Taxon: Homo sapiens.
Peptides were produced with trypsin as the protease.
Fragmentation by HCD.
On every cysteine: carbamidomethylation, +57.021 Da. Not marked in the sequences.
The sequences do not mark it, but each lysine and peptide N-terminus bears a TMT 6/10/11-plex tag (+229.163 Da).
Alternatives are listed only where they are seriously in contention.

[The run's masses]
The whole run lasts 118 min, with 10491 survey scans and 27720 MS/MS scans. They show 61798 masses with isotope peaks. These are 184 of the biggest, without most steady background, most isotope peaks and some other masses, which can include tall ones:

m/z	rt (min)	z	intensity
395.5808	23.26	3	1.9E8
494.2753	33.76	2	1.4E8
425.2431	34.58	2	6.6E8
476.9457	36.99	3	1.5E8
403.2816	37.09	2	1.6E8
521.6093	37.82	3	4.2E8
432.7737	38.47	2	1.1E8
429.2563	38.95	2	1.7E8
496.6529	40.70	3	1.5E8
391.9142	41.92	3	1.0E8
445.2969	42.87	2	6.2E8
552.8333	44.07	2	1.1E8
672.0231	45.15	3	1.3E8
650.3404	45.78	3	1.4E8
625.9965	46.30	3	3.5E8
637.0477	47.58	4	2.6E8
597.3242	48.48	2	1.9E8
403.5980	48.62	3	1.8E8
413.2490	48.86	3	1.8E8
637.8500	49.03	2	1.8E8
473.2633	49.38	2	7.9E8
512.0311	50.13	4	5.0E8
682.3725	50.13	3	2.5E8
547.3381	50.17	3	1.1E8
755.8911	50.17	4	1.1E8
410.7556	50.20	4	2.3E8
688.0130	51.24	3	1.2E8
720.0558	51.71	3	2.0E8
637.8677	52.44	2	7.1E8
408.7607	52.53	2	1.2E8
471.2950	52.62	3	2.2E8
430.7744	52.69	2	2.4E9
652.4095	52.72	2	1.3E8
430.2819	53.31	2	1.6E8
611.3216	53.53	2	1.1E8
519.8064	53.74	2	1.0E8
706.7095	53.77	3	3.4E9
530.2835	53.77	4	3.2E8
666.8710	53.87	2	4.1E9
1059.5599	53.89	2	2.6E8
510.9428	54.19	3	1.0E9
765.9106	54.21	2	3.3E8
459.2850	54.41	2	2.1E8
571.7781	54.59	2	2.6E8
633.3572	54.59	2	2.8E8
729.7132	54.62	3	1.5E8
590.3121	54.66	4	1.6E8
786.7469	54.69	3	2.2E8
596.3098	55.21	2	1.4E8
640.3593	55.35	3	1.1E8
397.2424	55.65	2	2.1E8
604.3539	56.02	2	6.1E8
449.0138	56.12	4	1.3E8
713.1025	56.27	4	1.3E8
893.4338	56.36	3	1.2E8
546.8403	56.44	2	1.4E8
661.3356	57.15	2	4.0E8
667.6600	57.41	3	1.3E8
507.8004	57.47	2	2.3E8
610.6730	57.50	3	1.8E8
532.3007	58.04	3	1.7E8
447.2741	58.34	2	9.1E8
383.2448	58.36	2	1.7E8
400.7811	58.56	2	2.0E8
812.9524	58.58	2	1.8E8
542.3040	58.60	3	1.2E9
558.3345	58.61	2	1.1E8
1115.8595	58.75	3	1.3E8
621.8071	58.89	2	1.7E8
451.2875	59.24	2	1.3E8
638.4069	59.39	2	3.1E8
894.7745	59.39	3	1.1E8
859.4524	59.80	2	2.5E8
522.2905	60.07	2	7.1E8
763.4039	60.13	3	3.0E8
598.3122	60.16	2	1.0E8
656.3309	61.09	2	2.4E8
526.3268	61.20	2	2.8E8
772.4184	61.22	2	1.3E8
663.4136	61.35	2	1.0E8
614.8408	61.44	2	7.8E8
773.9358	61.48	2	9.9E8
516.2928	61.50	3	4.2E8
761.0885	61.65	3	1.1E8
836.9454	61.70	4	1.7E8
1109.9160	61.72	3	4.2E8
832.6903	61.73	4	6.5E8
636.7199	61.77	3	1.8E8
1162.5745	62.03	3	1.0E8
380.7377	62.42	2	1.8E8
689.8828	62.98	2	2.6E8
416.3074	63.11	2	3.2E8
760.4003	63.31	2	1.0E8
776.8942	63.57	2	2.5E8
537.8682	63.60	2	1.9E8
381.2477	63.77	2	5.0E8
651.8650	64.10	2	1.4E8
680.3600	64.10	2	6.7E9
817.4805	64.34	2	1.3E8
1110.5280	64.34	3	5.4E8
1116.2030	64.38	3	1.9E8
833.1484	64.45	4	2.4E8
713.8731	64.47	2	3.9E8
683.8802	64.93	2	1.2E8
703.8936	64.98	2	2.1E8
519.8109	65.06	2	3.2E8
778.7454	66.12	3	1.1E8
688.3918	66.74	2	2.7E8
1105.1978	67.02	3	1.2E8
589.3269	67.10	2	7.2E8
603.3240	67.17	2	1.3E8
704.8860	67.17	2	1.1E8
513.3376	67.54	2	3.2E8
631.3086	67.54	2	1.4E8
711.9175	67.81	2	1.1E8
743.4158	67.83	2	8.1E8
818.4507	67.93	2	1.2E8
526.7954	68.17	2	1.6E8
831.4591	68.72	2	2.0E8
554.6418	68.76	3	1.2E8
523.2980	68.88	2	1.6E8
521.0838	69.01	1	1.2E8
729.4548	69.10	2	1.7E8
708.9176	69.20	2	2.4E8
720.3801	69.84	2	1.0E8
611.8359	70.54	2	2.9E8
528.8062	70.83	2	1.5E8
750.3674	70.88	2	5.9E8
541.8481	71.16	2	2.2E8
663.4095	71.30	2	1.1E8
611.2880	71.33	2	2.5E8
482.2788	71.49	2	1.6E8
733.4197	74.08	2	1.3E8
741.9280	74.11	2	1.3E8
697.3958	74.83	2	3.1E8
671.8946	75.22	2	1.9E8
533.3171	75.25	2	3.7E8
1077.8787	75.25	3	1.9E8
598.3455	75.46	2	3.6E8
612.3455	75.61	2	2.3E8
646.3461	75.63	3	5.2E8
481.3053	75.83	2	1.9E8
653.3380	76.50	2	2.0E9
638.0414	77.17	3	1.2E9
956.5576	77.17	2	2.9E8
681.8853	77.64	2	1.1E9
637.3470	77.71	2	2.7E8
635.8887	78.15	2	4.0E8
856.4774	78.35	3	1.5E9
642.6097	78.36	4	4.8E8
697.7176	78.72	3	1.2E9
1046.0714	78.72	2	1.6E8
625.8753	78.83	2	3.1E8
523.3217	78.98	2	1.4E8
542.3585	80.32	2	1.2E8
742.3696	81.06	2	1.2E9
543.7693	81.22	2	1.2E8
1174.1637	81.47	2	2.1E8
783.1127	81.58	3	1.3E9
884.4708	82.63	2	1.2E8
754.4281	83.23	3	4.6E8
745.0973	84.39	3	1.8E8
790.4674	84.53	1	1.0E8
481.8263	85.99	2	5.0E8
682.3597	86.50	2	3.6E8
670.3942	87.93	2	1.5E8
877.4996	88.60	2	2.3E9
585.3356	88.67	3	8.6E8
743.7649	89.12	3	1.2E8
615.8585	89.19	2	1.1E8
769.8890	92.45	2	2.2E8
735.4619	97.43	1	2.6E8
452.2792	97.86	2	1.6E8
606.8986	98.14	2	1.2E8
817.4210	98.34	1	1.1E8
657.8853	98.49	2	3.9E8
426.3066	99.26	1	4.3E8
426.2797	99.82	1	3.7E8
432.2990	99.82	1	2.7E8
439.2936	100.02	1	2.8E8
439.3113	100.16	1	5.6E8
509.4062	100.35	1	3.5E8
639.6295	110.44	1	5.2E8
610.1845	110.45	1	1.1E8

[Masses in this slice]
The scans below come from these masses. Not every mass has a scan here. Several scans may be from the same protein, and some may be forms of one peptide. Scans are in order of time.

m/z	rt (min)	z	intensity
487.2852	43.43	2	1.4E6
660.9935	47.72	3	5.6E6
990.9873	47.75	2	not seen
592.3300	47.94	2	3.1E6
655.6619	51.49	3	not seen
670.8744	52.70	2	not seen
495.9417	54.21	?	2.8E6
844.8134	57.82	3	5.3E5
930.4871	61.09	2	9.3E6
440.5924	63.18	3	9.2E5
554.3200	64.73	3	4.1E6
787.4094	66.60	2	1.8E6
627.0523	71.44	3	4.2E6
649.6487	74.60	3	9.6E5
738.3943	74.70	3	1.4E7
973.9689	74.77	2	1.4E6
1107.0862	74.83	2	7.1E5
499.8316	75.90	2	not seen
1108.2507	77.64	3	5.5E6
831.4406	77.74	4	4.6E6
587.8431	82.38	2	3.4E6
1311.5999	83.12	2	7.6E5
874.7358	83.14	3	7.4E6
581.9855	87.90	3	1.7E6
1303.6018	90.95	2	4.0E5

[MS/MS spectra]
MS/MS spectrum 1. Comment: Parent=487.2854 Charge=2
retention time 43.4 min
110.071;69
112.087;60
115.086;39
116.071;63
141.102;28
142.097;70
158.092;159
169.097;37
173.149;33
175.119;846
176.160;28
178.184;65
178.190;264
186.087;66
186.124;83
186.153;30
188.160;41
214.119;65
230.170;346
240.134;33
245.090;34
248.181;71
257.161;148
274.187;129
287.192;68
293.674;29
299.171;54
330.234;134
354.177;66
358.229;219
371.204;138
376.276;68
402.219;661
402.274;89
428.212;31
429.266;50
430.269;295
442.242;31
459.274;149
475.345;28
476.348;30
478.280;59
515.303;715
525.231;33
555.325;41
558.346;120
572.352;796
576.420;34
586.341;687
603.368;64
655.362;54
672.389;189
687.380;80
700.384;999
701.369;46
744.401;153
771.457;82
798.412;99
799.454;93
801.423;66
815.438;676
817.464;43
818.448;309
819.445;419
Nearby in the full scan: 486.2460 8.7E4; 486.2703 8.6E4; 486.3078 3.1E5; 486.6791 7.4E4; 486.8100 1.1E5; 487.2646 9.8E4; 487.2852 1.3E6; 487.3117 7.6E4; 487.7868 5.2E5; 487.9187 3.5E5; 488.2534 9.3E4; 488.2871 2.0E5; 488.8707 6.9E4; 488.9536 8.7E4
Match: GDLANVR, probability 0.99
Source protein: Dynactin subunit 5 (DCTN5, Q9BTE1)
Ions assigned: y1 = 175.119, y2 = 274.187, y5 = 572.352, y6 = 687.380, b1 = 287.192, b2 = 402.219, b3 = 515.303, b4 = 586.341, b5 = 700.384, b6 = 799.454, y1-NH3 = 158.092, y2-NH3 = 257.161, y3-NH3 = 371.204, y4-NH3 = 442.242, y5-NH3 = 555.325, a4 = 558.346, a5 = 672.389, a6 = 771.457, precursor-H2O++ = 478.280, int AN = 186.087, int NV-CO = 186.124, int NV = 214.119, int LAN = 299.171, Imm-R-NH3 = 112.087, cleaved tag = 230.170

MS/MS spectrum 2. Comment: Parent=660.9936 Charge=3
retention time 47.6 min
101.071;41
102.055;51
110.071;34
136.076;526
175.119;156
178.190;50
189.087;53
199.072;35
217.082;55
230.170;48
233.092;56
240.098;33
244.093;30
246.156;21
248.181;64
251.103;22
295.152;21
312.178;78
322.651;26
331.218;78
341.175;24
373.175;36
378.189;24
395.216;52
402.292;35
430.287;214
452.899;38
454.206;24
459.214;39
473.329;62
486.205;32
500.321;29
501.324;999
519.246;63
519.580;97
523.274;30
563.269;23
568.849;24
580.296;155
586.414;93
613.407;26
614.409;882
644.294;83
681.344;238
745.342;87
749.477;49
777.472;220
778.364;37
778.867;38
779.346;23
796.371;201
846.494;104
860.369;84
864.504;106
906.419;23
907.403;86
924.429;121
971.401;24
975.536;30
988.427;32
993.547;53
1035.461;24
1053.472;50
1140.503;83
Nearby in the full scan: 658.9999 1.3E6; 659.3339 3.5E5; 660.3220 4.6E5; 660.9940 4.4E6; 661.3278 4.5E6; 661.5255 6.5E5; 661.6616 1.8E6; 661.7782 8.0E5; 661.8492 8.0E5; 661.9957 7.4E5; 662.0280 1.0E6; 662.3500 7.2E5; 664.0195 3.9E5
Match: TVAIYSEQDTGQM[Oxidation]HR, probability 0.99
Source protein: Pyruvate carboxylase, mitochondrial (PC, P11498)
Ions assigned: y1 = 175.119, y2 = 312.178, y3 = 459.214, y5 = 644.294, y5++ = 322.651, y6 = 745.342, y6++ = 373.175, y7 = 860.369, y8 = 988.427, b1 = 331.218, b2 = 430.287, b3 = 501.324, b4 = 614.409, b5 = 777.472, b6 = 864.504, b7 = 993.547, y2-NH3 = 295.152, y3-CH4SO = 395.216, y4-CH4SO = 523.274, y5-CH4SO = 580.296, y6-CH4SO = 681.344, y6-CH4SO++ = 341.175, y7-CH4SO = 796.371, y8-CH4SO = 924.429, y8-NH3 = 971.401, y8-NH3++ = 486.205, y9-CH4SO = 1053.472, y10-CH4SO = 1140.503, b6-H2O = 846.494, b7-H2O = 975.536, a2 = 402.292, a3 = 473.329, a4 = 586.414, a5 = 749.477, int SE-CO = 189.087, int SE-H2O = 199.072, int SE = 217.082, int YS-H2O = 233.092, int QD = 244.093, int YS = 251.103, Imm-Q = 101.071, Imm-E = 102.055, Imm-H = 110.071, Imm-Y = 136.076, cleaved tag = 230.170

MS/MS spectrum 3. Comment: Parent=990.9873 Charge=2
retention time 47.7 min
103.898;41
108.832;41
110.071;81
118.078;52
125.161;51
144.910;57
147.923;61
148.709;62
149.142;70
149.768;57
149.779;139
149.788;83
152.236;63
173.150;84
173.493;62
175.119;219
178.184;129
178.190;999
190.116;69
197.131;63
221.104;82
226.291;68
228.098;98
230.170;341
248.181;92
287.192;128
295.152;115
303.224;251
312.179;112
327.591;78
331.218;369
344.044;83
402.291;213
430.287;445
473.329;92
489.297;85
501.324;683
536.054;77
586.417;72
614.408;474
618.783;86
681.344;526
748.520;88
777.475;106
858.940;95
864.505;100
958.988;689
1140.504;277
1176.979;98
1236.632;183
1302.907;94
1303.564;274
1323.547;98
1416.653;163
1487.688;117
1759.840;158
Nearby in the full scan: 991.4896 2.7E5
Same neutral mass as scan 2, in a different charge state and at about the same time. Shared peaks include scan 2's b1, b2, b3, b4, b5, b6, y1 and y2.
Match: TVAIYSEQDTGQM[Oxidation]HR, probability 0.99
Source protein: Pyruvate carboxylase, mitochondrial (PC, P11498)
Ions assigned: y1 = 175.119, y2 = 312.179, b1 = 331.218, b2 = 430.287, b3 = 501.324, b4 = 614.408, b5 = 777.475, b6 = 864.505, b9 = 1236.632, y2-NH3 = 295.152, y6-CH4SO = 681.344, y10-CH4SO = 1140.504, y11-CH4SO = 1303.564, y12-CH4SO = 1416.653, y13-CH4SO = 1487.688, a1 = 303.224, a2 = 402.291, a3 = 473.329, a4 = 586.417, precursor-CH4SO++ = 958.988, Imm-H = 110.071, cleaved tag = 230.170

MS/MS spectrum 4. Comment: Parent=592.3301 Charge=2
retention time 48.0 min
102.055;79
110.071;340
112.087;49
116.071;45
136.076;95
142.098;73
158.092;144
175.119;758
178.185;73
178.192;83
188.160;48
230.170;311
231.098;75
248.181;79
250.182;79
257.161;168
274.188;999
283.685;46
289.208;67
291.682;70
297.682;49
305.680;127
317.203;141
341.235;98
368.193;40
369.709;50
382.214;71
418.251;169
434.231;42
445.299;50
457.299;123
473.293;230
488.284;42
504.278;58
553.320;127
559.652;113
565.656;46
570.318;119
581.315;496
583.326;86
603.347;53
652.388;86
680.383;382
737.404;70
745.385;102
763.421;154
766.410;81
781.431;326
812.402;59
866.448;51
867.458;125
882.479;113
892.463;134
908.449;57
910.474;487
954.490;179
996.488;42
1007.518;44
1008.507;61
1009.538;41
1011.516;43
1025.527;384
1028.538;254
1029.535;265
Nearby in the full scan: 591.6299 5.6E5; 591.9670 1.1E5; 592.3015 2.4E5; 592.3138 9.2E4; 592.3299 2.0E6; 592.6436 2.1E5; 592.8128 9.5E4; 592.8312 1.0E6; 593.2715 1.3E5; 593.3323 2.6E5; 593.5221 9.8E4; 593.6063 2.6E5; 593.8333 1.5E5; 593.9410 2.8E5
Match: STYVTEVR, probability 0.99
Source protein: Kinectin (KTN1, Q86UP2)
Ions assigned: y1 = 175.119, y2 = 274.188, y4 = 504.278, y5 = 603.347, y6 = 766.410, y7 = 867.458, y7++ = 434.231, b1 = 317.203, b2 = 418.251, b3 = 581.315, b4 = 680.383, b5 = 781.431, b6 = 910.474, b7 = 1009.538, y1-NH3 = 158.092, y2-NH3 = 257.161, b5-H2O = 763.421, b6-H2O = 892.463, a1 = 289.208, a3 = 553.320, a4 = 652.388, a6 = 882.479, precursor-H2O++ = 583.326, int TE = 231.098, Imm-E = 102.055, Imm-R-NH3 = 112.087, Imm-Y = 136.076, cleaved tag = 230.170

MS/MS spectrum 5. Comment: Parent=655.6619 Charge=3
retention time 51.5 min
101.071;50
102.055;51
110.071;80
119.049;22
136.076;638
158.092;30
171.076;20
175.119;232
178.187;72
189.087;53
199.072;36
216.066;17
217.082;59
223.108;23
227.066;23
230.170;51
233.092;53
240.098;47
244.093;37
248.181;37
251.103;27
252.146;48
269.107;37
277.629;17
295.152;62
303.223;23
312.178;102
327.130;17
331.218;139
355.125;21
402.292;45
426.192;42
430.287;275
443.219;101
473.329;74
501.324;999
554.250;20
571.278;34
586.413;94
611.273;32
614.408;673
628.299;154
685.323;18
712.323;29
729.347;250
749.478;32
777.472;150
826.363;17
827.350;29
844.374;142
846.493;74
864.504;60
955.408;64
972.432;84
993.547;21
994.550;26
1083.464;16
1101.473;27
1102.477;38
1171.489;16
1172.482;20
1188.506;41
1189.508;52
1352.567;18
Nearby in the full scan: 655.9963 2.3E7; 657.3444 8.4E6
Against scan 2, this peptide measures about 16.00 Da lighter. The peaks in common include that scan's b2, b3, b4, b5, b6, b7, y1 and y2. Shifted by that mass: that scan's y3 to 443.219, y5 to 628.299, y6 to 729.347, y7 to 844.374, y8 to 972.432.
Match: TVAIYSEQDTGQMHR, probability 0.99
Source protein: Pyruvate carboxylase, mitochondrial (PC, P11498)
Ions assigned: y1 = 175.119, y2 = 312.178, y3 = 443.219, y4 = 571.278, y5 = 628.299, y6 = 729.347, y7 = 844.374, y8 = 972.432, y9 = 1101.473, y10 = 1188.506, b1 = 331.218, b2 = 430.287, b3 = 501.324, b4 = 614.408, b5 = 777.472, b6 = 864.504, b7 = 993.547, y1-NH3 = 158.092, y2-NH3 = 295.152, y3-NH3 = 426.192, y4-NH3 = 554.250, y4-NH3++ = 277.629, y5-NH3 = 611.273, y6-NH3 = 712.323, y7-H2O = 826.363, y7-NH3 = 827.350, y8-NH3 = 955.408, y9-H2O = 1083.464, y10-NH3 = 1171.489, b6-H2O = 846.493, a1 = 303.223, a2 = 402.292, a3 = 473.329, a4 = 586.413, a5 = 749.478, int SE-CO = 189.087, int SE-H2O = 199.072, int SE = 217.082, int YS-CO = 223.108, int YS-H2O = 233.092, int QD = 244.093, int YS = 251.103, int MH = 269.107, Imm-Q = 101.071, Imm-E = 102.055, Imm-H = 110.071, Imm-Y = 136.076, cleaved tag = 230.170, b7 isotope = 994.550, y10-NH3 isotope = 1172.482, y10 isotope = 1189.508

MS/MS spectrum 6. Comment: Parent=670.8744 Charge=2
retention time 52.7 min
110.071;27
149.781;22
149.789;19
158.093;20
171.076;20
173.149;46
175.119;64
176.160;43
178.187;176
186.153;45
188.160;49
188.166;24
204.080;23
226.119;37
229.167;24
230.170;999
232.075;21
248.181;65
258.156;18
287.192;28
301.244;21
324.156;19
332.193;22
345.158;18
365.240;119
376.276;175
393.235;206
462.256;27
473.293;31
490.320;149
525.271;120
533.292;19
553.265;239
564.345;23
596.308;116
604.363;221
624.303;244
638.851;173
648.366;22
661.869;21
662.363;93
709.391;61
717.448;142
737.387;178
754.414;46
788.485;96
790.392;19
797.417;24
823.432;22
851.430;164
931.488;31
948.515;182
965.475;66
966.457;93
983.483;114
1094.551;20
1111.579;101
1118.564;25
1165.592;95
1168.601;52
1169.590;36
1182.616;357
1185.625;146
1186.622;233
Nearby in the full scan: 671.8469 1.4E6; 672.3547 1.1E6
Match: YCALNNK, probability 0.99
Source protein: GTPase IMAP family member 4 (GIMAP4, Q9NUV9)
Ions assigned: y1 = 376.276, y2 = 490.320, y3 = 604.363, y4 = 717.448, y5 = 788.485, y6 = 948.515, b1 = 393.235, b2 = 553.265, b3 = 624.303, b4 = 737.387, b5 = 851.430, b6 = 965.475, y2-NH3 = 473.293, y6-NH3 = 931.488, a1 = 365.240, a2 = 525.271, a3 = 596.308, a4 = 709.391, a5 = 823.432, precursor-H2O++ = 661.869, precursor-NH3++ = 662.363, int CA-CO = 204.080, int CA = 232.075, int CAL = 345.158, cleaved tag = 230.170

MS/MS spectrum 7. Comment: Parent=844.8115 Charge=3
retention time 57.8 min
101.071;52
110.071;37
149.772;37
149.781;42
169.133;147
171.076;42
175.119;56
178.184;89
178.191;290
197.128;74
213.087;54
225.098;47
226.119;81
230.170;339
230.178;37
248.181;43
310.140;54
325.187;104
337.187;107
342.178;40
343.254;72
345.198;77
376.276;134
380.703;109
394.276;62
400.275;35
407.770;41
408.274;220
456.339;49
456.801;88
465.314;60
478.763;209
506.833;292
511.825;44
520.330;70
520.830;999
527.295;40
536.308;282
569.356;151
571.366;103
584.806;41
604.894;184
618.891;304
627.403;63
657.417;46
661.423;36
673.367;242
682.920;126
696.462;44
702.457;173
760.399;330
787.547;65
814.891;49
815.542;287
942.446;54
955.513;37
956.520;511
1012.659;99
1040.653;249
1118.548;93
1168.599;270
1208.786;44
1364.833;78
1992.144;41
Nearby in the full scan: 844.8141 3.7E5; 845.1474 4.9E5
Match: DKLPQPVQPDPVSHCK, probability 0.99
Source protein: Integrin beta-1 (ITGB1, P05556)
Ions assigned: y1 = 376.276, y2 = 536.308, y3 = 673.367, y3++ = 337.187, y4 = 760.399, y4++ = 380.703, y6 = 956.520, y6++ = 478.763, y8 = 1168.599, y8++ = 584.806, b1 = 345.198, b2 = 702.457, b3 = 815.542, b3++ = 408.274, b4++ = 456.801, b5 = 1040.653, b5++ = 520.830, b6++ = 569.356, b7++ = 618.891, b8 = 1364.833, b8++ = 682.920, b5-H2O++ = 511.825, a3 = 787.547, a5 = 1012.659, int PV-CO = 169.133, int PV = 197.128, int PD = 213.087, int SH = 225.098, int PQ = 226.119, int PDP = 310.140, int QPV = 325.187, int KLPQ = 696.462, Imm-Q = 101.071, Imm-H = 110.071, cleaved tag = 230.170

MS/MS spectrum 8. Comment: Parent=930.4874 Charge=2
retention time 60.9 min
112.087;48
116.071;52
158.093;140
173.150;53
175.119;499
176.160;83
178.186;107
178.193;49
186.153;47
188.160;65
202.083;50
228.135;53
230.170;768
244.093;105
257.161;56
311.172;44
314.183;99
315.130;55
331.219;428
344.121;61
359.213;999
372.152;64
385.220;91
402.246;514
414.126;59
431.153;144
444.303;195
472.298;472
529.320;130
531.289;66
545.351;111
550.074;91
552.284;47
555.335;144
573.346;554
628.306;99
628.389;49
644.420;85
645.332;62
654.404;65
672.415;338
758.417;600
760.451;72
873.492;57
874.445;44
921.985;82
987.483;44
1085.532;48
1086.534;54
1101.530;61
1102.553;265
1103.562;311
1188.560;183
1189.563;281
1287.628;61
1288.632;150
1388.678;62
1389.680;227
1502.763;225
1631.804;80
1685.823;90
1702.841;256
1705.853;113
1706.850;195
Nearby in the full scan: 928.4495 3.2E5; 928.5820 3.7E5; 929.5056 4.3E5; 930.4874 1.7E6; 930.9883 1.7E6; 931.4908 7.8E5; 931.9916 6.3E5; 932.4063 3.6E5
Match: ELTVSNNDINEAGVR, probability 0.99
Source protein: Ribonuclease inhibitor (RNH1, P13489)
Ions assigned: y1 = 175.119, y4 = 402.246, y5 = 531.289, y6 = 645.332, y7 = 758.417, y9 = 987.483, y10 = 1101.530, y11 = 1188.560, y12 = 1287.628, y13 = 1388.678, b1 = 359.213, b2 = 472.298, b3 = 573.346, b4 = 672.415, b6 = 873.492, b8 = 1102.553, y1-NH3 = 158.093, y2-NH3 = 257.161, y3-NH3 = 314.183, y4-NH3 = 385.220, y6-NH3 = 628.306, b3-H2O = 555.335, b4-H2O = 654.404, b8-NH3 = 1085.532, a1 = 331.219, a2 = 444.303, a3 = 545.351, a4 = 644.420, int SN = 202.083, int IN = 228.135, int NE = 244.093, int NEA = 315.130, int NND = 344.121, int NEAG = 372.152, int SNND = 431.153, Imm-R-NH3 = 112.087, cleaved tag = 230.170, b8-NH3 isotope = 1086.534, b8 isotope = 1103.562

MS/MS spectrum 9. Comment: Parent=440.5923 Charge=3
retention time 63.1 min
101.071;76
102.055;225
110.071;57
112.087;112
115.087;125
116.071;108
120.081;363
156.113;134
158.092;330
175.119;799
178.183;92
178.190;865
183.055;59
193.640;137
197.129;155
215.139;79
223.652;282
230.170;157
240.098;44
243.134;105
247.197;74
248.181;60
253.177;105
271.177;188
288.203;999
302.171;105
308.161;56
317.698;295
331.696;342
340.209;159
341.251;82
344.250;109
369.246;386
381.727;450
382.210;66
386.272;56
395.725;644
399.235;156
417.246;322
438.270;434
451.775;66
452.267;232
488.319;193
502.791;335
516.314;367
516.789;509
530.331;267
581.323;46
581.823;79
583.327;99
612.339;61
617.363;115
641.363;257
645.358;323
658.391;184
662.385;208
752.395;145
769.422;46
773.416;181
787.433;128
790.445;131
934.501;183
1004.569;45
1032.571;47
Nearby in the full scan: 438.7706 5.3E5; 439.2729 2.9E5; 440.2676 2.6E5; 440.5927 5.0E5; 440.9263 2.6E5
Match: RFEQLELR, probability 0.99
Source protein: Complement C4-A (C4A, P0C0L4) (or a close relative)
Ions assigned: y1 = 175.119, y2 = 288.203, y3 = 417.246, y4 = 530.331, y5 = 658.391, y6 = 787.433, y7 = 934.501, b1 = 386.272, b1++ = 193.640, b3 = 662.385, b3++ = 331.696, b4 = 790.445, b4++ = 395.725, b5++ = 452.267, b6 = 1032.571, b6++ = 516.789, y1-NH3 = 158.092, y2-NH3 = 271.177, y3-H2O = 399.235, y5-NH3 = 641.363, y6-H2O = 769.422, b2-NH3 = 516.314, b3-NH3 = 645.358, b4-NH3 = 773.416, a6 = 1004.569, int LE-CO = 215.139, int LE = 243.134, Imm-Q = 101.071, Imm-E = 102.055, Imm-R-NH3 = 112.087, Imm-F = 120.081, cleaved tag = 230.170

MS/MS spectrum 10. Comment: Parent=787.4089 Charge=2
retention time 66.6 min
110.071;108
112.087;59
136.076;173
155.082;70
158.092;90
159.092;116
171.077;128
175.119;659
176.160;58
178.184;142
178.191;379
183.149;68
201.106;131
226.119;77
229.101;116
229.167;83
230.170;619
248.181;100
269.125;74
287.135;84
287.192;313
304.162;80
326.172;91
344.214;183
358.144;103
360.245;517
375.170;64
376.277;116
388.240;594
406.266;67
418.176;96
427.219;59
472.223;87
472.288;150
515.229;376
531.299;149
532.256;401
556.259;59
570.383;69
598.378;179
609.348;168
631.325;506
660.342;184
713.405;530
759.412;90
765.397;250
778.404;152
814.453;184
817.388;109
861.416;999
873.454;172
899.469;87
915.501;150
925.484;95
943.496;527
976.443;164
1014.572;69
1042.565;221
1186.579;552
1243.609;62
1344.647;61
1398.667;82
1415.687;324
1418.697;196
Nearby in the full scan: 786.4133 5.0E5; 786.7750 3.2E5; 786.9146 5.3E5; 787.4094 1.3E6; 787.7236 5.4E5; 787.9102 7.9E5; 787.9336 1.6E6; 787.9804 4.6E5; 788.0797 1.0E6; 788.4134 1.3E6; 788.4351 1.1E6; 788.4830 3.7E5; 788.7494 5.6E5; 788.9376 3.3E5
Match: GTPLDTEVPMER, probability 0.99
Source protein: Pyruvate carboxylase, mitochondrial (PC, P11498)
Ions assigned: y1 = 175.119, y2 = 304.162, y4 = 532.256, y5 = 631.325, y7 = 861.416, y8 = 976.443, y10 = 1186.579, b1 = 287.192, b2 = 388.240, b4 = 598.378, b5 = 713.405, b6 = 814.453, b7 = 943.496, b8 = 1042.565, y1-NH3 = 158.092, y2-NH3 = 287.135, y3-NH3 = 418.176, y4-NH3 = 515.229, b7-H2O = 925.484, a2 = 360.245, a4 = 570.383, a7 = 915.501, a8 = 1014.572, precursor-H2O++ = 778.404, int PM-CO = 201.106, int PM = 229.101, int PLD = 326.172, int PME = 358.144, int TPLD = 427.219, int PLDTE = 556.259, Imm-R-NH3 = 112.087, cleaved tag = 230.170

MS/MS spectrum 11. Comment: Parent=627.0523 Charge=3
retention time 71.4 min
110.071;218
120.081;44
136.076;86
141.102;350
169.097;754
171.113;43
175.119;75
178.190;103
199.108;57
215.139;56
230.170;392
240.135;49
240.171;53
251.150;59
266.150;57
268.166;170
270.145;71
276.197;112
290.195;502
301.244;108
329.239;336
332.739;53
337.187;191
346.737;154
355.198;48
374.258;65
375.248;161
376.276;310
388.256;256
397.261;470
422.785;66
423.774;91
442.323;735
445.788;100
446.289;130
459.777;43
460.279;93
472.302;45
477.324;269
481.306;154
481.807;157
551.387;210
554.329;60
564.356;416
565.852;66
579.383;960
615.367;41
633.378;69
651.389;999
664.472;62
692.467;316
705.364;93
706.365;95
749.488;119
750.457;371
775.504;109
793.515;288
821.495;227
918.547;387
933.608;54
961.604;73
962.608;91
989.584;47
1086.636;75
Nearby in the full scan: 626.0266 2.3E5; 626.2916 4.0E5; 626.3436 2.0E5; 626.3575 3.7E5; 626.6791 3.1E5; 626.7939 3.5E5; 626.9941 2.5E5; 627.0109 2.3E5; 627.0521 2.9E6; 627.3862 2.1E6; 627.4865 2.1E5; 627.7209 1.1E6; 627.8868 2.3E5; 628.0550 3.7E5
Match: VLHLTPAPAVSSTK, probability 0.99
Source protein: Perilipin-1 (PLIN1, O60240)
Ions assigned: y1 = 376.276, y2 = 477.324, y3 = 564.356, y4 = 651.389, y5 = 750.457, y6 = 821.495, y7 = 918.547, y7++ = 459.777, y8 = 989.584, y9 = 1086.636, b1 = 329.239, b2 = 442.323, b3 = 579.383, b3++ = 290.195, b4 = 692.467, b4++ = 346.737, b5 = 793.515, b5++ = 397.261, b6++ = 445.788, b7 = 961.604, b7++ = 481.306, y4-H2O = 633.378, b5-H2O = 775.504, b5-H2O++ = 388.256, b7-H2O++ = 472.302, a1 = 301.244, a3 = 551.387, a4 = 664.472, a7 = 933.608, int PA-CO = 141.102, int PA = 169.097, int AV = 171.113, int TP = 199.108, int LT = 215.139, int APA = 240.135, int LH = 251.150, int PAP = 266.150, int PAV = 268.166, int TPA = 270.145, int PAPA = 337.187, int PAVS = 355.198, Imm-H = 110.071, cleaved tag = 230.170, b7++ isotope = 481.807

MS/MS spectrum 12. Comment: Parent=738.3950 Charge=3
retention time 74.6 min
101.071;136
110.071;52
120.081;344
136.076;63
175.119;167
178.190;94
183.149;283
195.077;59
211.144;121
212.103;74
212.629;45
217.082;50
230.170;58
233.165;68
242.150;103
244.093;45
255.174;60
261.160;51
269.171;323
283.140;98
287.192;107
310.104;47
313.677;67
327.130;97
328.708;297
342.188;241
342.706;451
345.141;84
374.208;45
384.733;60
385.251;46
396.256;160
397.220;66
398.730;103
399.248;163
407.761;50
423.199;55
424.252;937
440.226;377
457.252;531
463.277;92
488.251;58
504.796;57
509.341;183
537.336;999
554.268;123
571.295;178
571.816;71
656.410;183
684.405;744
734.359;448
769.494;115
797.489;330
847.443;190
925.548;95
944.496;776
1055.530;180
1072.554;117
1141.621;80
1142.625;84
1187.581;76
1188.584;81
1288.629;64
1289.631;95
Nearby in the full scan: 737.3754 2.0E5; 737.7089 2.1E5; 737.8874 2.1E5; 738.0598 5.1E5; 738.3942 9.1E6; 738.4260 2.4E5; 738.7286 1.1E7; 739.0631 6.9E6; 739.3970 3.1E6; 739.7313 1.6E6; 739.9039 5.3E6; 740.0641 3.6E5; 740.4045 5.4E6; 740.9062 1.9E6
Match: GHLFLQTDQPIYNPGQR, probability 0.99
Source protein: Complement C4-A (C4A, P0C0L4) (or a close relative)
Ions assigned: y1 = 175.119, y4 = 457.252, y5 = 571.295, y6 = 734.359, y7 = 847.443, y8 = 944.496, y9 = 1072.554, y10 = 1187.581, y11 = 1288.629, b1 = 287.192, b2 = 424.252, b2++ = 212.629, b3 = 537.336, b3++ = 269.171, b4 = 684.405, b4++ = 342.706, b5 = 797.489, b5++ = 399.248, b6 = 925.548, b6++ = 463.277, b8 = 1141.621, y3-H2O = 342.188, y4-NH3 = 440.226, y5-NH3 = 554.268, y9-NH3 = 1055.530, b7-H2O++ = 504.796, a2 = 396.256, a3 = 509.341, a4 = 656.410, a5 = 769.494, int PI-CO = 183.149, int PI = 211.144, int NP = 212.103, int TD = 217.082, int LF-CO = 233.165, int LQ = 242.150, int DQ = 244.093, int LF = 261.160, int PGQ = 283.140, int QTD-H2O = 327.130, int QTD = 345.141, int PIY = 374.208, int PIYN = 488.251, Imm-Q = 101.071, Imm-H = 110.071, Imm-F = 120.081, Imm-Y = 136.076, cleaved tag = 230.170, b8 isotope = 1142.625, y10 isotope = 1188.584, y11 isotope = 1289.631

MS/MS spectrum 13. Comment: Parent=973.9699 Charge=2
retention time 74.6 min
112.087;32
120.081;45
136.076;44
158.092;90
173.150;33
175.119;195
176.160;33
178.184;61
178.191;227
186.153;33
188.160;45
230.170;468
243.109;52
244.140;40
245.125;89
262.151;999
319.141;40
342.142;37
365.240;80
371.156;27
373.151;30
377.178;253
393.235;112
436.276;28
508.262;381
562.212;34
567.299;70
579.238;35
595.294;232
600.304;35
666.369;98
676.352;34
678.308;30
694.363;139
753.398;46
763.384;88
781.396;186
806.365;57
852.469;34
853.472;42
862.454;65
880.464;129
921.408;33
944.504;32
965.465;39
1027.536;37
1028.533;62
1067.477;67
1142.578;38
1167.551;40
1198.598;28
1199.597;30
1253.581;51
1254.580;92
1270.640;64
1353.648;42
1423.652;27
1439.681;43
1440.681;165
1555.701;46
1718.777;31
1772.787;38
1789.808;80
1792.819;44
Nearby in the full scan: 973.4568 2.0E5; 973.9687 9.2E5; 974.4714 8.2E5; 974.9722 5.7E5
Match: YDSVSVFNGAVSDDSR, probability 0.99
Source protein: Procollagen C-endopeptidase enhancer 1 (PCOLCE, Q15113)
Ions assigned: y1 = 175.119, y2 = 262.151, y3 = 377.178, y5 = 579.238, y6 = 678.308, y8 = 806.365, y10 = 1067.477, y12 = 1253.581, y14 = 1439.681, b1 = 393.235, b2 = 508.262, b3 = 595.294, b4 = 694.363, b5 = 781.396, b6 = 880.464, b7 = 1027.536, b9 = 1198.598, y1-NH3 = 158.092, y2-H2O = 244.140, y2-NH3 = 245.125, y5-NH3 = 562.212, b4-H2O = 676.352, b5-H2O = 763.384, b6-H2O = 862.454, a1 = 365.240, a3 = 567.299, a4 = 666.369, a5 = 753.398, a6 = 852.469, precursor-NH3++ = 965.465, int NGA = 243.109, int FNG = 319.141, Imm-R-NH3 = 112.087, Imm-F = 120.081, Imm-Y = 136.076, cleaved tag = 230.170, b9 isotope = 1199.597

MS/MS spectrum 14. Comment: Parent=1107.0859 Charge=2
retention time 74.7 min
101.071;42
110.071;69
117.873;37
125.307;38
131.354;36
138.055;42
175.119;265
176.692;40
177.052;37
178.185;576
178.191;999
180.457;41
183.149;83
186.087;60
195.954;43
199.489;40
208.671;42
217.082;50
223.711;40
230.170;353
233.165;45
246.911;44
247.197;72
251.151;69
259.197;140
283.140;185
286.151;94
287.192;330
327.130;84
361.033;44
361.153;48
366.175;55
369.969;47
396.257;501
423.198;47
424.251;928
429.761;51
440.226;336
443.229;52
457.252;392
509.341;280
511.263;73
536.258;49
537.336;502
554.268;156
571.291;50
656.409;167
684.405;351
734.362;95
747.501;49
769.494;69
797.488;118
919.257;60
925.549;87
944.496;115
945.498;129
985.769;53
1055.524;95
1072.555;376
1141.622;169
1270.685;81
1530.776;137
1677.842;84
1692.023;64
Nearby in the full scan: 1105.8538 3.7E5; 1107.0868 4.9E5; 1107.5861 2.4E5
Same neutral mass as scan 12, at another charge and at about the same time. Shared peaks include scan 12's b6, b8, y1, y4, y5, y6, y8 and y9.
Match: GHLFLQTDQPIYNPGQR, probability 0.99
Source protein: Complement C4-A (C4A, P0C0L4) (or a close relative)
Ions assigned: y1 = 175.119, y4 = 457.252, y5 = 571.291, y6 = 734.362, y8 = 944.496, y9 = 1072.555, b1 = 287.192, b2 = 424.251, b3 = 537.336, b4 = 684.405, b5 = 797.488, b6 = 925.549, b8 = 1141.622, y2-NH3 = 286.151, y4-NH3 = 440.226, y5-NH3 = 554.268, y9-NH3 = 1055.524, a1 = 259.197, a2 = 396.257, a3 = 509.341, a4 = 656.409, a5 = 769.494, int GQ = 186.087, int TD = 217.082, int HL = 251.151, int PGQ = 283.140, Imm-Q = 101.071, Imm-H = 110.071, cleaved tag = 230.170, y8 isotope = 945.498

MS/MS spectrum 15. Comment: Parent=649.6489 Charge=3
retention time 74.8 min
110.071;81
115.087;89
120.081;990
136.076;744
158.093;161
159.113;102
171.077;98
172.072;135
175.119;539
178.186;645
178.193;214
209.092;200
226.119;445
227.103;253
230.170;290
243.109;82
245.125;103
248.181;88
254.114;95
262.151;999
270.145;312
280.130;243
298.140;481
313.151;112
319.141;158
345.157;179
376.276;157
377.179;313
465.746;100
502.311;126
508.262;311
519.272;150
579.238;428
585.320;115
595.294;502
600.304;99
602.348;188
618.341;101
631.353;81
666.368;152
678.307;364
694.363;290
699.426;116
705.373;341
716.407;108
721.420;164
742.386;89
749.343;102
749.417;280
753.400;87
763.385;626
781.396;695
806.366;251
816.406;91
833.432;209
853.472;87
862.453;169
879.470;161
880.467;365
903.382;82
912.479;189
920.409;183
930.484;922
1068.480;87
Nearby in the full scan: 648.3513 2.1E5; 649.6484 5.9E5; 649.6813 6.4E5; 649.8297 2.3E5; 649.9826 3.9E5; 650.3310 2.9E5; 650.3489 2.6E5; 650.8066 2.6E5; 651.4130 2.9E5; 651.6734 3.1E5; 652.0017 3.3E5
The same neutral mass as scan 13, at another charge and at about the same time. The peaks in common include that scan's b5, b6, y1, y2, y3, y5, y6 and y8.
Match: YDSVSVFNGAVSDDSR, probability 0.99
Source protein: Procollagen C-endopeptidase enhancer 1 (PCOLCE, Q15113)
Ions assigned: y1 = 175.119, y2 = 262.151, y3 = 377.179, y5 = 579.238, y6 = 678.307, y7 = 749.343, y8 = 806.366, y9 = 920.409, b2 = 508.262, b3 = 595.294, b4 = 694.363, b5 = 781.396, b6 = 880.467, y1-NH3 = 158.093, y2-NH3 = 245.125, y9-NH3 = 903.382, b5-H2O = 763.385, b6-H2O = 862.453, a4 = 666.368, a5 = 753.400, int NG = 172.072, int NGA = 243.109, int FNG = 319.141, Imm-F = 120.081, Imm-Y = 136.076, cleaved tag = 230.170

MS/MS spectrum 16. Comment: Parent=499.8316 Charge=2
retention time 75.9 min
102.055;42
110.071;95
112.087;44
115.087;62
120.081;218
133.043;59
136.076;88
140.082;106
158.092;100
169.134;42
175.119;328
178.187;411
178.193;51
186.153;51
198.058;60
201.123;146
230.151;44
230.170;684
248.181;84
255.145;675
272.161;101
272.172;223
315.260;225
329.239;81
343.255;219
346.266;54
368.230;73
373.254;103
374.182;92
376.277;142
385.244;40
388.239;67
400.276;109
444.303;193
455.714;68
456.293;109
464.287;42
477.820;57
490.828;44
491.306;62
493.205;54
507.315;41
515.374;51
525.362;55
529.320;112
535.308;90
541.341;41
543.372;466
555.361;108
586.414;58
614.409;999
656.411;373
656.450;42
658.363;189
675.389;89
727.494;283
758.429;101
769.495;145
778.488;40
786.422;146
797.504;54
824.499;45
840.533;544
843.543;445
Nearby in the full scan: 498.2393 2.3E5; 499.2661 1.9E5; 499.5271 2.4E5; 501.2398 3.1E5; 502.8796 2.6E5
Match: ITVALPR, probability 0.99
Source protein: DNA polymerase delta catalytic subunit (POLD1, P28340)
Ions assigned: y1 = 175.119, y2 = 272.172, y4 = 456.293, y5 = 555.361, y6 = 656.411, b1 = 343.255, b2 = 444.303, b3 = 543.372, b4 = 614.409, b5 = 727.494, y1-NH3 = 158.092, y2-NH3 = 255.145, y3-NH3 = 368.230, b3-H2O = 525.362, a1 = 315.260, a3 = 515.374, a4 = 586.414, precursor-H2O++ = 490.828, int TV = 201.123, int TVA = 272.161, int TVAL = 385.244, Imm-R-NH3 = 112.087, cleaved tag = 230.170

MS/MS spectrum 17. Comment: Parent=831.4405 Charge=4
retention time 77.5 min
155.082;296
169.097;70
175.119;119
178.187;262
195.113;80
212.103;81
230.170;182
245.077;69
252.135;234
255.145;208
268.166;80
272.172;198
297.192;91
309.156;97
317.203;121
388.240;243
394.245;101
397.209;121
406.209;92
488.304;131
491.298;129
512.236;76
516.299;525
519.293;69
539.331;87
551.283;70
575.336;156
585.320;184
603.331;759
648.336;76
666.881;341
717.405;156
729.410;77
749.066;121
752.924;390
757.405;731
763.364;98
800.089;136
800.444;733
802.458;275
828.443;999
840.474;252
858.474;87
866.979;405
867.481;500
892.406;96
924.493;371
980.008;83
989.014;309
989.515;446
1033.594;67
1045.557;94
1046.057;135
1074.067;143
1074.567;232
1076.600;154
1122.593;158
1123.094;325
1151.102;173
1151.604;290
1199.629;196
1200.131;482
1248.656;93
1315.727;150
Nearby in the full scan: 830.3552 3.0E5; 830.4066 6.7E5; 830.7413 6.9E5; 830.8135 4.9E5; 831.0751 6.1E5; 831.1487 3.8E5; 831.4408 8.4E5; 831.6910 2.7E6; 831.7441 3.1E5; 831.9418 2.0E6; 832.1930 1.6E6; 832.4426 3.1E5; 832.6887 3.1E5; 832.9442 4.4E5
Match: SAQSPGAPPGPGLEDEVATPAAPRPGFPAVPR, probability 0.99
Source protein: Perilipin-1 (PLIN1, O60240)
Ions assigned: y1 = 175.119, y2 = 272.172, y5 = 539.331, y8 = 840.474, y13++ = 666.881, y14++ = 717.405, y15++ = 752.924, y16++ = 802.458, y17++ = 866.979, y18++ = 924.493, y19++ = 989.014, y20++ = 1045.557, y21++ = 1074.067, y22++ = 1122.593, y23++ = 1151.102, y24++ = 1199.629, y24+++ = 800.089, b1 = 317.203, b2 = 388.240, b3 = 516.299, b4 = 603.331, b6 = 757.405, b7 = 828.443, y2-NH3 = 255.145, y10-NH3 = 1076.600, y13-NH3 = 1315.727, y17-NH3++ = 858.474, y19-H2O++ = 980.008, b4-H2O = 585.320, a3 = 488.304, a4 = 575.336, a6 = 729.410, a7 = 800.444, int PG = 155.082, int AP = 169.097, int PP = 195.113, int GPG = 212.103, int ED = 245.077, int PPG = 252.135, int PGL = 268.166, int PGPG = 309.156, int PGLE = 397.209, int PPGPG = 406.209, int PGLED = 512.236, int PPGPGL = 519.293, int PGPGLE = 551.283, cleaved tag = 230.170, y17++ isotope = 867.481, y19++ isotope = 989.515, y20++ isotope = 1046.057, y21++ isotope = 1074.567, y22++ isotope = 1123.094, y23++ isotope = 1151.604, y24++ isotope = 1200.131

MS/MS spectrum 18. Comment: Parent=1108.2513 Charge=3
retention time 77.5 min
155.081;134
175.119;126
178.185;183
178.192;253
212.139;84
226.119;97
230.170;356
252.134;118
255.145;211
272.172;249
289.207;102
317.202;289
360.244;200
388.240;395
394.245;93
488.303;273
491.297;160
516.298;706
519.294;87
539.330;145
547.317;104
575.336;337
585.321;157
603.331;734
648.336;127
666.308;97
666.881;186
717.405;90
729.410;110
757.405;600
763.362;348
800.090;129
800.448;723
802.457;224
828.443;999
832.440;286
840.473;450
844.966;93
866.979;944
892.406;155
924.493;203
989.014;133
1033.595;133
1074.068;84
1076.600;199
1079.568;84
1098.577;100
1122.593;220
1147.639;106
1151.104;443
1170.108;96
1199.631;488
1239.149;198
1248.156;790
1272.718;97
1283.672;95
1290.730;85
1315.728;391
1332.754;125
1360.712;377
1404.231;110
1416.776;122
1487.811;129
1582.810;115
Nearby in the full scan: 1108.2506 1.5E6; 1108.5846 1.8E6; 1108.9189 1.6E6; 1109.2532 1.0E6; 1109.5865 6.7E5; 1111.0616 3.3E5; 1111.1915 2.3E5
The same neutral mass as scan 17, in a different charge state and at about the same time. The peaks in common include that scan's y16++, y17++, y18++, y19++, y21++, y22++, y23++ and y24++.
Match: SAQSPGAPPGPGLEDEVATPAAPRPGFPAVPR, probability 0.99
Source protein: Perilipin-1 (PLIN1, O60240)
Ions assigned: y1 = 175.119, y2 = 272.172, y5 = 539.330, y8 = 840.473, y10++ = 547.317, y13 = 1332.754, y13++ = 666.881, y14++ = 717.405, y16++ = 802.457, y17++ = 866.979, y18++ = 924.493, y19++ = 989.014, y21++ = 1074.068, y22++ = 1122.593, y23++ = 1151.104, y24++ = 1199.631, y25++ = 1248.156, y26++ = 1283.672, y28++ = 1360.712, y29++ = 1404.231, b1 = 317.202, b2 = 388.240, b3 = 516.298, b4 = 603.331, b6 = 757.405, b7 = 828.443, b10 = 1079.568, y2-NH3 = 255.145, y10-NH3 = 1076.600, y11-NH3 = 1147.639, y13-NH3 = 1315.728, y14-NH3 = 1416.776, y15-NH3 = 1487.811, y25-H2O++ = 1239.149, b4-H2O = 585.321, a1 = 289.207, a2 = 360.244, a3 = 488.303, a4 = 575.336, a6 = 729.410, a7 = 800.448, int PG = 155.081, int PGA = 226.119, int PPG = 252.134, int PPGPGL = 519.294, cleaved tag = 230.170

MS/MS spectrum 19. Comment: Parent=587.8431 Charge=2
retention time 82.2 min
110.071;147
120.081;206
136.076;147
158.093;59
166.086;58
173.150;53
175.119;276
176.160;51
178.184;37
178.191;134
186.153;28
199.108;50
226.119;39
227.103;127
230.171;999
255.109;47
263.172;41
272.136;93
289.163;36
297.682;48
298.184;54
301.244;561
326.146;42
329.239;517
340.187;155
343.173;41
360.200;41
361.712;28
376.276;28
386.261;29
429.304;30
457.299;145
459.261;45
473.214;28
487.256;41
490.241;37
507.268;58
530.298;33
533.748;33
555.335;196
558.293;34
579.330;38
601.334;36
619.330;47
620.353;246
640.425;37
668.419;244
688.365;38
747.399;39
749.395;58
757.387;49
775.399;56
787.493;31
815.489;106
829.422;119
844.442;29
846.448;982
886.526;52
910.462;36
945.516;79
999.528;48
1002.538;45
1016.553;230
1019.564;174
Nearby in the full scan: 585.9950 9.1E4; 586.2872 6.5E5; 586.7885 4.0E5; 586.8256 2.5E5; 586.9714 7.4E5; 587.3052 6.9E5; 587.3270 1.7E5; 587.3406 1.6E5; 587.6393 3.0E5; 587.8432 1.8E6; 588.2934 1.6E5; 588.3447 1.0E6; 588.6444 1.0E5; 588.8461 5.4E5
Match: VPELFANR, probability 0.99
Source protein: Regulator of chromosome condensation (RCC1, P18754)
Ions assigned: y1 = 175.119, y2 = 289.163, y3 = 360.200, y4 = 507.268, y5 = 620.353, y6 = 749.395, y7 = 846.448, b1 = 329.239, b3 = 555.335, b4 = 668.419, b5 = 815.489, b6 = 886.526, y1-NH3 = 158.093, y2-NH3 = 272.136, y3-NH3 = 343.173, y4-NH3 = 490.241, y7-NH3 = 829.422, a1 = 301.244, a4 = 640.425, a5 = 787.493, precursor-NH3++ = 579.330, int PE-CO = 199.108, int PE = 227.103, int PEL = 340.187, int PELF = 487.256, int PELFA = 558.293, Imm-F = 120.081, cleaved tag = 230.171

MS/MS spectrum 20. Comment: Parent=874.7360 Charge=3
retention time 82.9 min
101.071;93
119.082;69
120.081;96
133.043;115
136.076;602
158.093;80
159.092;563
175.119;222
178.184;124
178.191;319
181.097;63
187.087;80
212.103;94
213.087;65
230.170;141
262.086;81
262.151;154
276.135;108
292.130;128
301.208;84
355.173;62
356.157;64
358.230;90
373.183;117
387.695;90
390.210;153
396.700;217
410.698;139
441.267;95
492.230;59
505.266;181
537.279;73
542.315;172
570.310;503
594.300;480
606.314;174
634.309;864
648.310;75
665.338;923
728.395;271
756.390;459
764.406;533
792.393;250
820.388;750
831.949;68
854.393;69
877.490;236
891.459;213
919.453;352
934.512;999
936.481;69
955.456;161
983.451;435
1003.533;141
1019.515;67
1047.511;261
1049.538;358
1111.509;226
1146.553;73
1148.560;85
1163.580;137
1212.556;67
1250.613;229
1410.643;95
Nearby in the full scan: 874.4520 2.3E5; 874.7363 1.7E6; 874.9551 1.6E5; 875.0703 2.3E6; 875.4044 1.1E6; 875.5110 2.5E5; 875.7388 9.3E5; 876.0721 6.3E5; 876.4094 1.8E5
Match: AGM[Oxidation]EWYQTCSNN[Deamidated]GLVAGFQSR, probability 0.99
Source protein: Dermatopontin (DPT, Q07507)
Ions assigned: y1 = 175.119, y2 = 262.151, y3 = 390.210, y4 = 537.279, y5 = 594.300, y6 = 665.338, y7 = 764.406, y8 = 877.490, y9 = 934.512, y10 = 1049.538, y11 = 1163.580, y12 = 1250.613, y13 = 1410.643, b1 = 301.208, b2 = 358.230, b3 = 505.266, b4 = 634.309, b5 = 820.388, b6 = 983.451, b7 = 1111.509, b8 = 1212.556, y1-NH3 = 158.093, y3-NH3 = 373.183, y6-NH3 = 648.310, y11-NH3 = 1146.553, b3-CH4SO = 441.267, b4-CH4SO = 570.310, b5-CH4SO = 756.390, b6-CH4SO = 919.453, b7-CH4SO = 1047.511, b8-CH4SO = 1148.560, a4 = 606.314, a5 = 792.393, a6 = 955.456, int TC = 262.086, int FQ = 276.135, int YQ = 292.130, Imm-Q = 101.071, Imm-F = 120.081, Imm-C(cam) = 133.043, Imm-Y = 136.076, Imm-W = 159.092, cleaved tag = 230.170

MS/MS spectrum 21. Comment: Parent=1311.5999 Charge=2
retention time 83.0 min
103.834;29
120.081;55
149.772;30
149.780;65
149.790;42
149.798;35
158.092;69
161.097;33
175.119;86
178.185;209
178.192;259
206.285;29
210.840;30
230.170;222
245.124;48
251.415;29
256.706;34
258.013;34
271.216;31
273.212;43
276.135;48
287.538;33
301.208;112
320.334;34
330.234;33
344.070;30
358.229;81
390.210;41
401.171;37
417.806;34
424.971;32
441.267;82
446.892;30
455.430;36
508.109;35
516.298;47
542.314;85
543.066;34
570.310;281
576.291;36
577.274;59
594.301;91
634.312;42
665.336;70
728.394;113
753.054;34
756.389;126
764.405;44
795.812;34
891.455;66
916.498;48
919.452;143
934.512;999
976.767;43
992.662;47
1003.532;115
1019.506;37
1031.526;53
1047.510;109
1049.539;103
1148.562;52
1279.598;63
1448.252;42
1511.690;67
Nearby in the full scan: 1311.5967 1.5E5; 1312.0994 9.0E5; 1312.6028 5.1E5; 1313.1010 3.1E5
Same neutral mass as scan 20, in a different charge state and at about the same time. Recurring here: that scan's b4, y1, y3, y5, y6, y7, y9 and y10.
Match: AGM[Oxidation]EWYQTCSNN[Deamidated]GLVAGFQSR, probability 0.80
Source protein: Dermatopontin (DPT, Q07507), if the peptide is right
Ions assigned: y1 = 175.119, y3 = 390.210, y5 = 594.301, y6 = 665.336, y7 = 764.405, y9 = 934.512, y10 = 1049.539, y14 = 1511.690, b1 = 301.208, b2 = 358.229, b4 = 634.312, y1-NH3 = 158.092, y2-NH3 = 245.124, y5-H2O = 576.291, y5-NH3 = 577.274, y9-H2O = 916.498, y10-H2O = 1031.526, b3-CH4SO = 441.267, b4-CH4SO = 570.310, b5-CH4SO = 756.389, b6-CH4SO = 919.452, b7-CH4SO = 1047.510, b8-CH4SO = 1148.562, a1 = 273.212, a2 = 330.234, precursor-CH4SO++ = 1279.598, int FQ = 276.135, Imm-F = 120.081, cleaved tag = 230.170

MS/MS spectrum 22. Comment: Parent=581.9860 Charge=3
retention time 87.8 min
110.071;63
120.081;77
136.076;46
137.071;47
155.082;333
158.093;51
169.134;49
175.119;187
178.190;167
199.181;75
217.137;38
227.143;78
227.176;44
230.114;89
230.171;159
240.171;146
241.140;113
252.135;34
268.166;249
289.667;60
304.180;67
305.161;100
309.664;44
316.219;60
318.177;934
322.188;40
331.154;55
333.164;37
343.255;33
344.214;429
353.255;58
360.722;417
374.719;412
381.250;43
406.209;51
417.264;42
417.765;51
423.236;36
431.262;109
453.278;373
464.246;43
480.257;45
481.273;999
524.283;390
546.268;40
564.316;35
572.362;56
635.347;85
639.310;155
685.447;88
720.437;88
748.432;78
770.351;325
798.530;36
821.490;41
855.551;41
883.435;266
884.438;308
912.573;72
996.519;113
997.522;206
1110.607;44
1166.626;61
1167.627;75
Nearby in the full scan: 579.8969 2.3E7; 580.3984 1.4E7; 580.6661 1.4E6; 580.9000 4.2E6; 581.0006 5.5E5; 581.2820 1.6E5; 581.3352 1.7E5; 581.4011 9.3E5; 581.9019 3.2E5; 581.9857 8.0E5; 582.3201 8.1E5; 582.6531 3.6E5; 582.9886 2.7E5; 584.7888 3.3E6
Match: NHPGLLLMDTTFR, probability 0.99
Source protein: Pyruvate carboxylase, mitochondrial (PC, P11498)
Ions assigned: y1 = 175.119, y2 = 322.188, y3 = 423.236, y4 = 524.283, y5 = 639.310, y6 = 770.351, y7 = 883.435, y8 = 996.519, y10 = 1166.626, b1 = 344.214, b2 = 481.273, b2++ = 241.140, b3++ = 289.667, b4 = 635.347, b4++ = 318.177, b5 = 748.432, b5++ = 374.719, b6++ = 431.262, y1-NH3 = 158.093, y2-H2O = 304.180, y2-NH3 = 305.161, y3-NH3 = 406.209, b2-NH3 = 464.246, b4-NH3++ = 309.664, a1 = 316.219, a2 = 453.278, a5 = 720.437, int PG = 155.082, int LL-CO = 199.181, int LL = 227.176, int PGL = 268.166, int PGLL = 381.250, Imm-H = 110.071, Imm-F = 120.081, cleaved tag = 230.171, y10 isotope = 1167.627

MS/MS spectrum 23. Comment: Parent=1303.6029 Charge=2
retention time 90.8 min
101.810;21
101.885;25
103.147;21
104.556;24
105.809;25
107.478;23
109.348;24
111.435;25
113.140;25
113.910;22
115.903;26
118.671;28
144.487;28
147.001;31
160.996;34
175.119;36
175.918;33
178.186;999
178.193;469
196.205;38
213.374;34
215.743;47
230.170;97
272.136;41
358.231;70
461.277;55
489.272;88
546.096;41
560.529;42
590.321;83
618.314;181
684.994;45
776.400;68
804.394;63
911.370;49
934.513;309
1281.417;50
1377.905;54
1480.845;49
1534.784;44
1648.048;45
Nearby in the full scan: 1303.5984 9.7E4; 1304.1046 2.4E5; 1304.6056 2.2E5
Compared with scan 20, this peptide measures about 15.99 Da lighter. Shared peaks include scan 20's b2, y1 and y9. Shifted by that mass: scan 20's b3 to 489.272, b4 to 618.314, b5 to 804.394.
Match: AGMEWYQTCSNN[Deamidated]GLVAGFQSR, probability 0.70
Source protein: Dermatopontin (DPT, Q07507), if the peptide is right
Ions assigned: y1 = 175.119, y9 = 934.513, b2 = 358.231, b3 = 489.272, b4 = 618.314, b5 = 804.394, a3 = 461.277, a4 = 590.321, a5 = 776.400, cleaved tag = 230.170

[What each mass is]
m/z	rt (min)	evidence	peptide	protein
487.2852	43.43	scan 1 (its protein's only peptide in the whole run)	GDLANVR	DCTN5 (rests on one peptide)
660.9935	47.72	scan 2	TVAIYSEQDTGQM[Oxidation]HR	PC
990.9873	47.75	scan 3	TVAIYSEQDTGQM[Oxidation]HR	PC
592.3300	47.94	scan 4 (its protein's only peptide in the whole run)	STYVTEVR	KTN1 (rests on one peptide)
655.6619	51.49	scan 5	TVAIYSEQDTGQMHR	PC
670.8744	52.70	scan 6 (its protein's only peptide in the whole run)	YCALNNK	GIMAP4 (rests on one peptide)
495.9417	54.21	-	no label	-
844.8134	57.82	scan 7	DKLPQPVQPDPVSHCK	ITGB1
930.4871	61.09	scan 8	ELTVSNNDINEAGVR	RNH1
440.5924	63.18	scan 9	RFEQLELR	C4A (or a close relative)
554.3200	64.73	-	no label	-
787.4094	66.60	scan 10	GTPLDTEVPMER	PC
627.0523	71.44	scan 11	VLHLTPAPAVSSTK	PLIN1
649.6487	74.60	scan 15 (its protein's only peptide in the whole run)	YDSVSVFNGAVSDDSR	PCOLCE (rests on one peptide)
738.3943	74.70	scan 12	GHLFLQTDQPIYNPGQR	C4A (or a close relative)
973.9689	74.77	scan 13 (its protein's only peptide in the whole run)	YDSVSVFNGAVSDDSR	PCOLCE (rests on one peptide)
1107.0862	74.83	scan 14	GHLFLQTDQPIYNPGQR	C4A (or a close relative)
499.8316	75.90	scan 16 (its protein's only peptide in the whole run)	ITVALPR	POLD1 (rests on one peptide)
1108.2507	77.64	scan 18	SAQSPGAPPGPGLEDEVATPAAPRPGFPAVPR	PLIN1
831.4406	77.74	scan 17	SAQSPGAPPGPGLEDEVATPAAPRPGFPAVPR	PLIN1
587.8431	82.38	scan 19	VPELFANR	RCC1
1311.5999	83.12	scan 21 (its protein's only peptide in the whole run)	AGM[Oxidation]EWYQTCSNN[Deamidated]GLVAGFQSR (uncertain)	DPT, if the peptide is right (rests on one peptide)
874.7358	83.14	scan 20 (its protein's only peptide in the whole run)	AGM[Oxidation]EWYQTCSNN[Deamidated]GLVAGFQSR	DPT (rests on one peptide)
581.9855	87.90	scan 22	NHPGLLLMDTTFR	PC
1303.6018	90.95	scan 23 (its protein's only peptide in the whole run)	AGMEWYQTCSNN[Deamidated]GLVAGFQSR (uncertain)	DPT, if the peptide is right (rests on one peptide)

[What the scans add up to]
- Scans 2, 3, 5, 10 and 22: 3 peptides of Pyruvate carboxylase, mitochondrial (PC, P11498). These scans cover residues 63-77, 559-571 and 819-830 of its 1178 residues.
- Scans 9, 12 and 14: 2 peptides of Complement C4-A (C4A, P0C0L4). These scans cover residues 139-155 and 845-852 of its 1744 residues. Each could also come from a close relative.
- Scans 11, 17 and 18: 2 peptides of Perilipin-1 (PLIN1, O60240). These scans cover residues 364-377 and 458-489 of its 522 residues.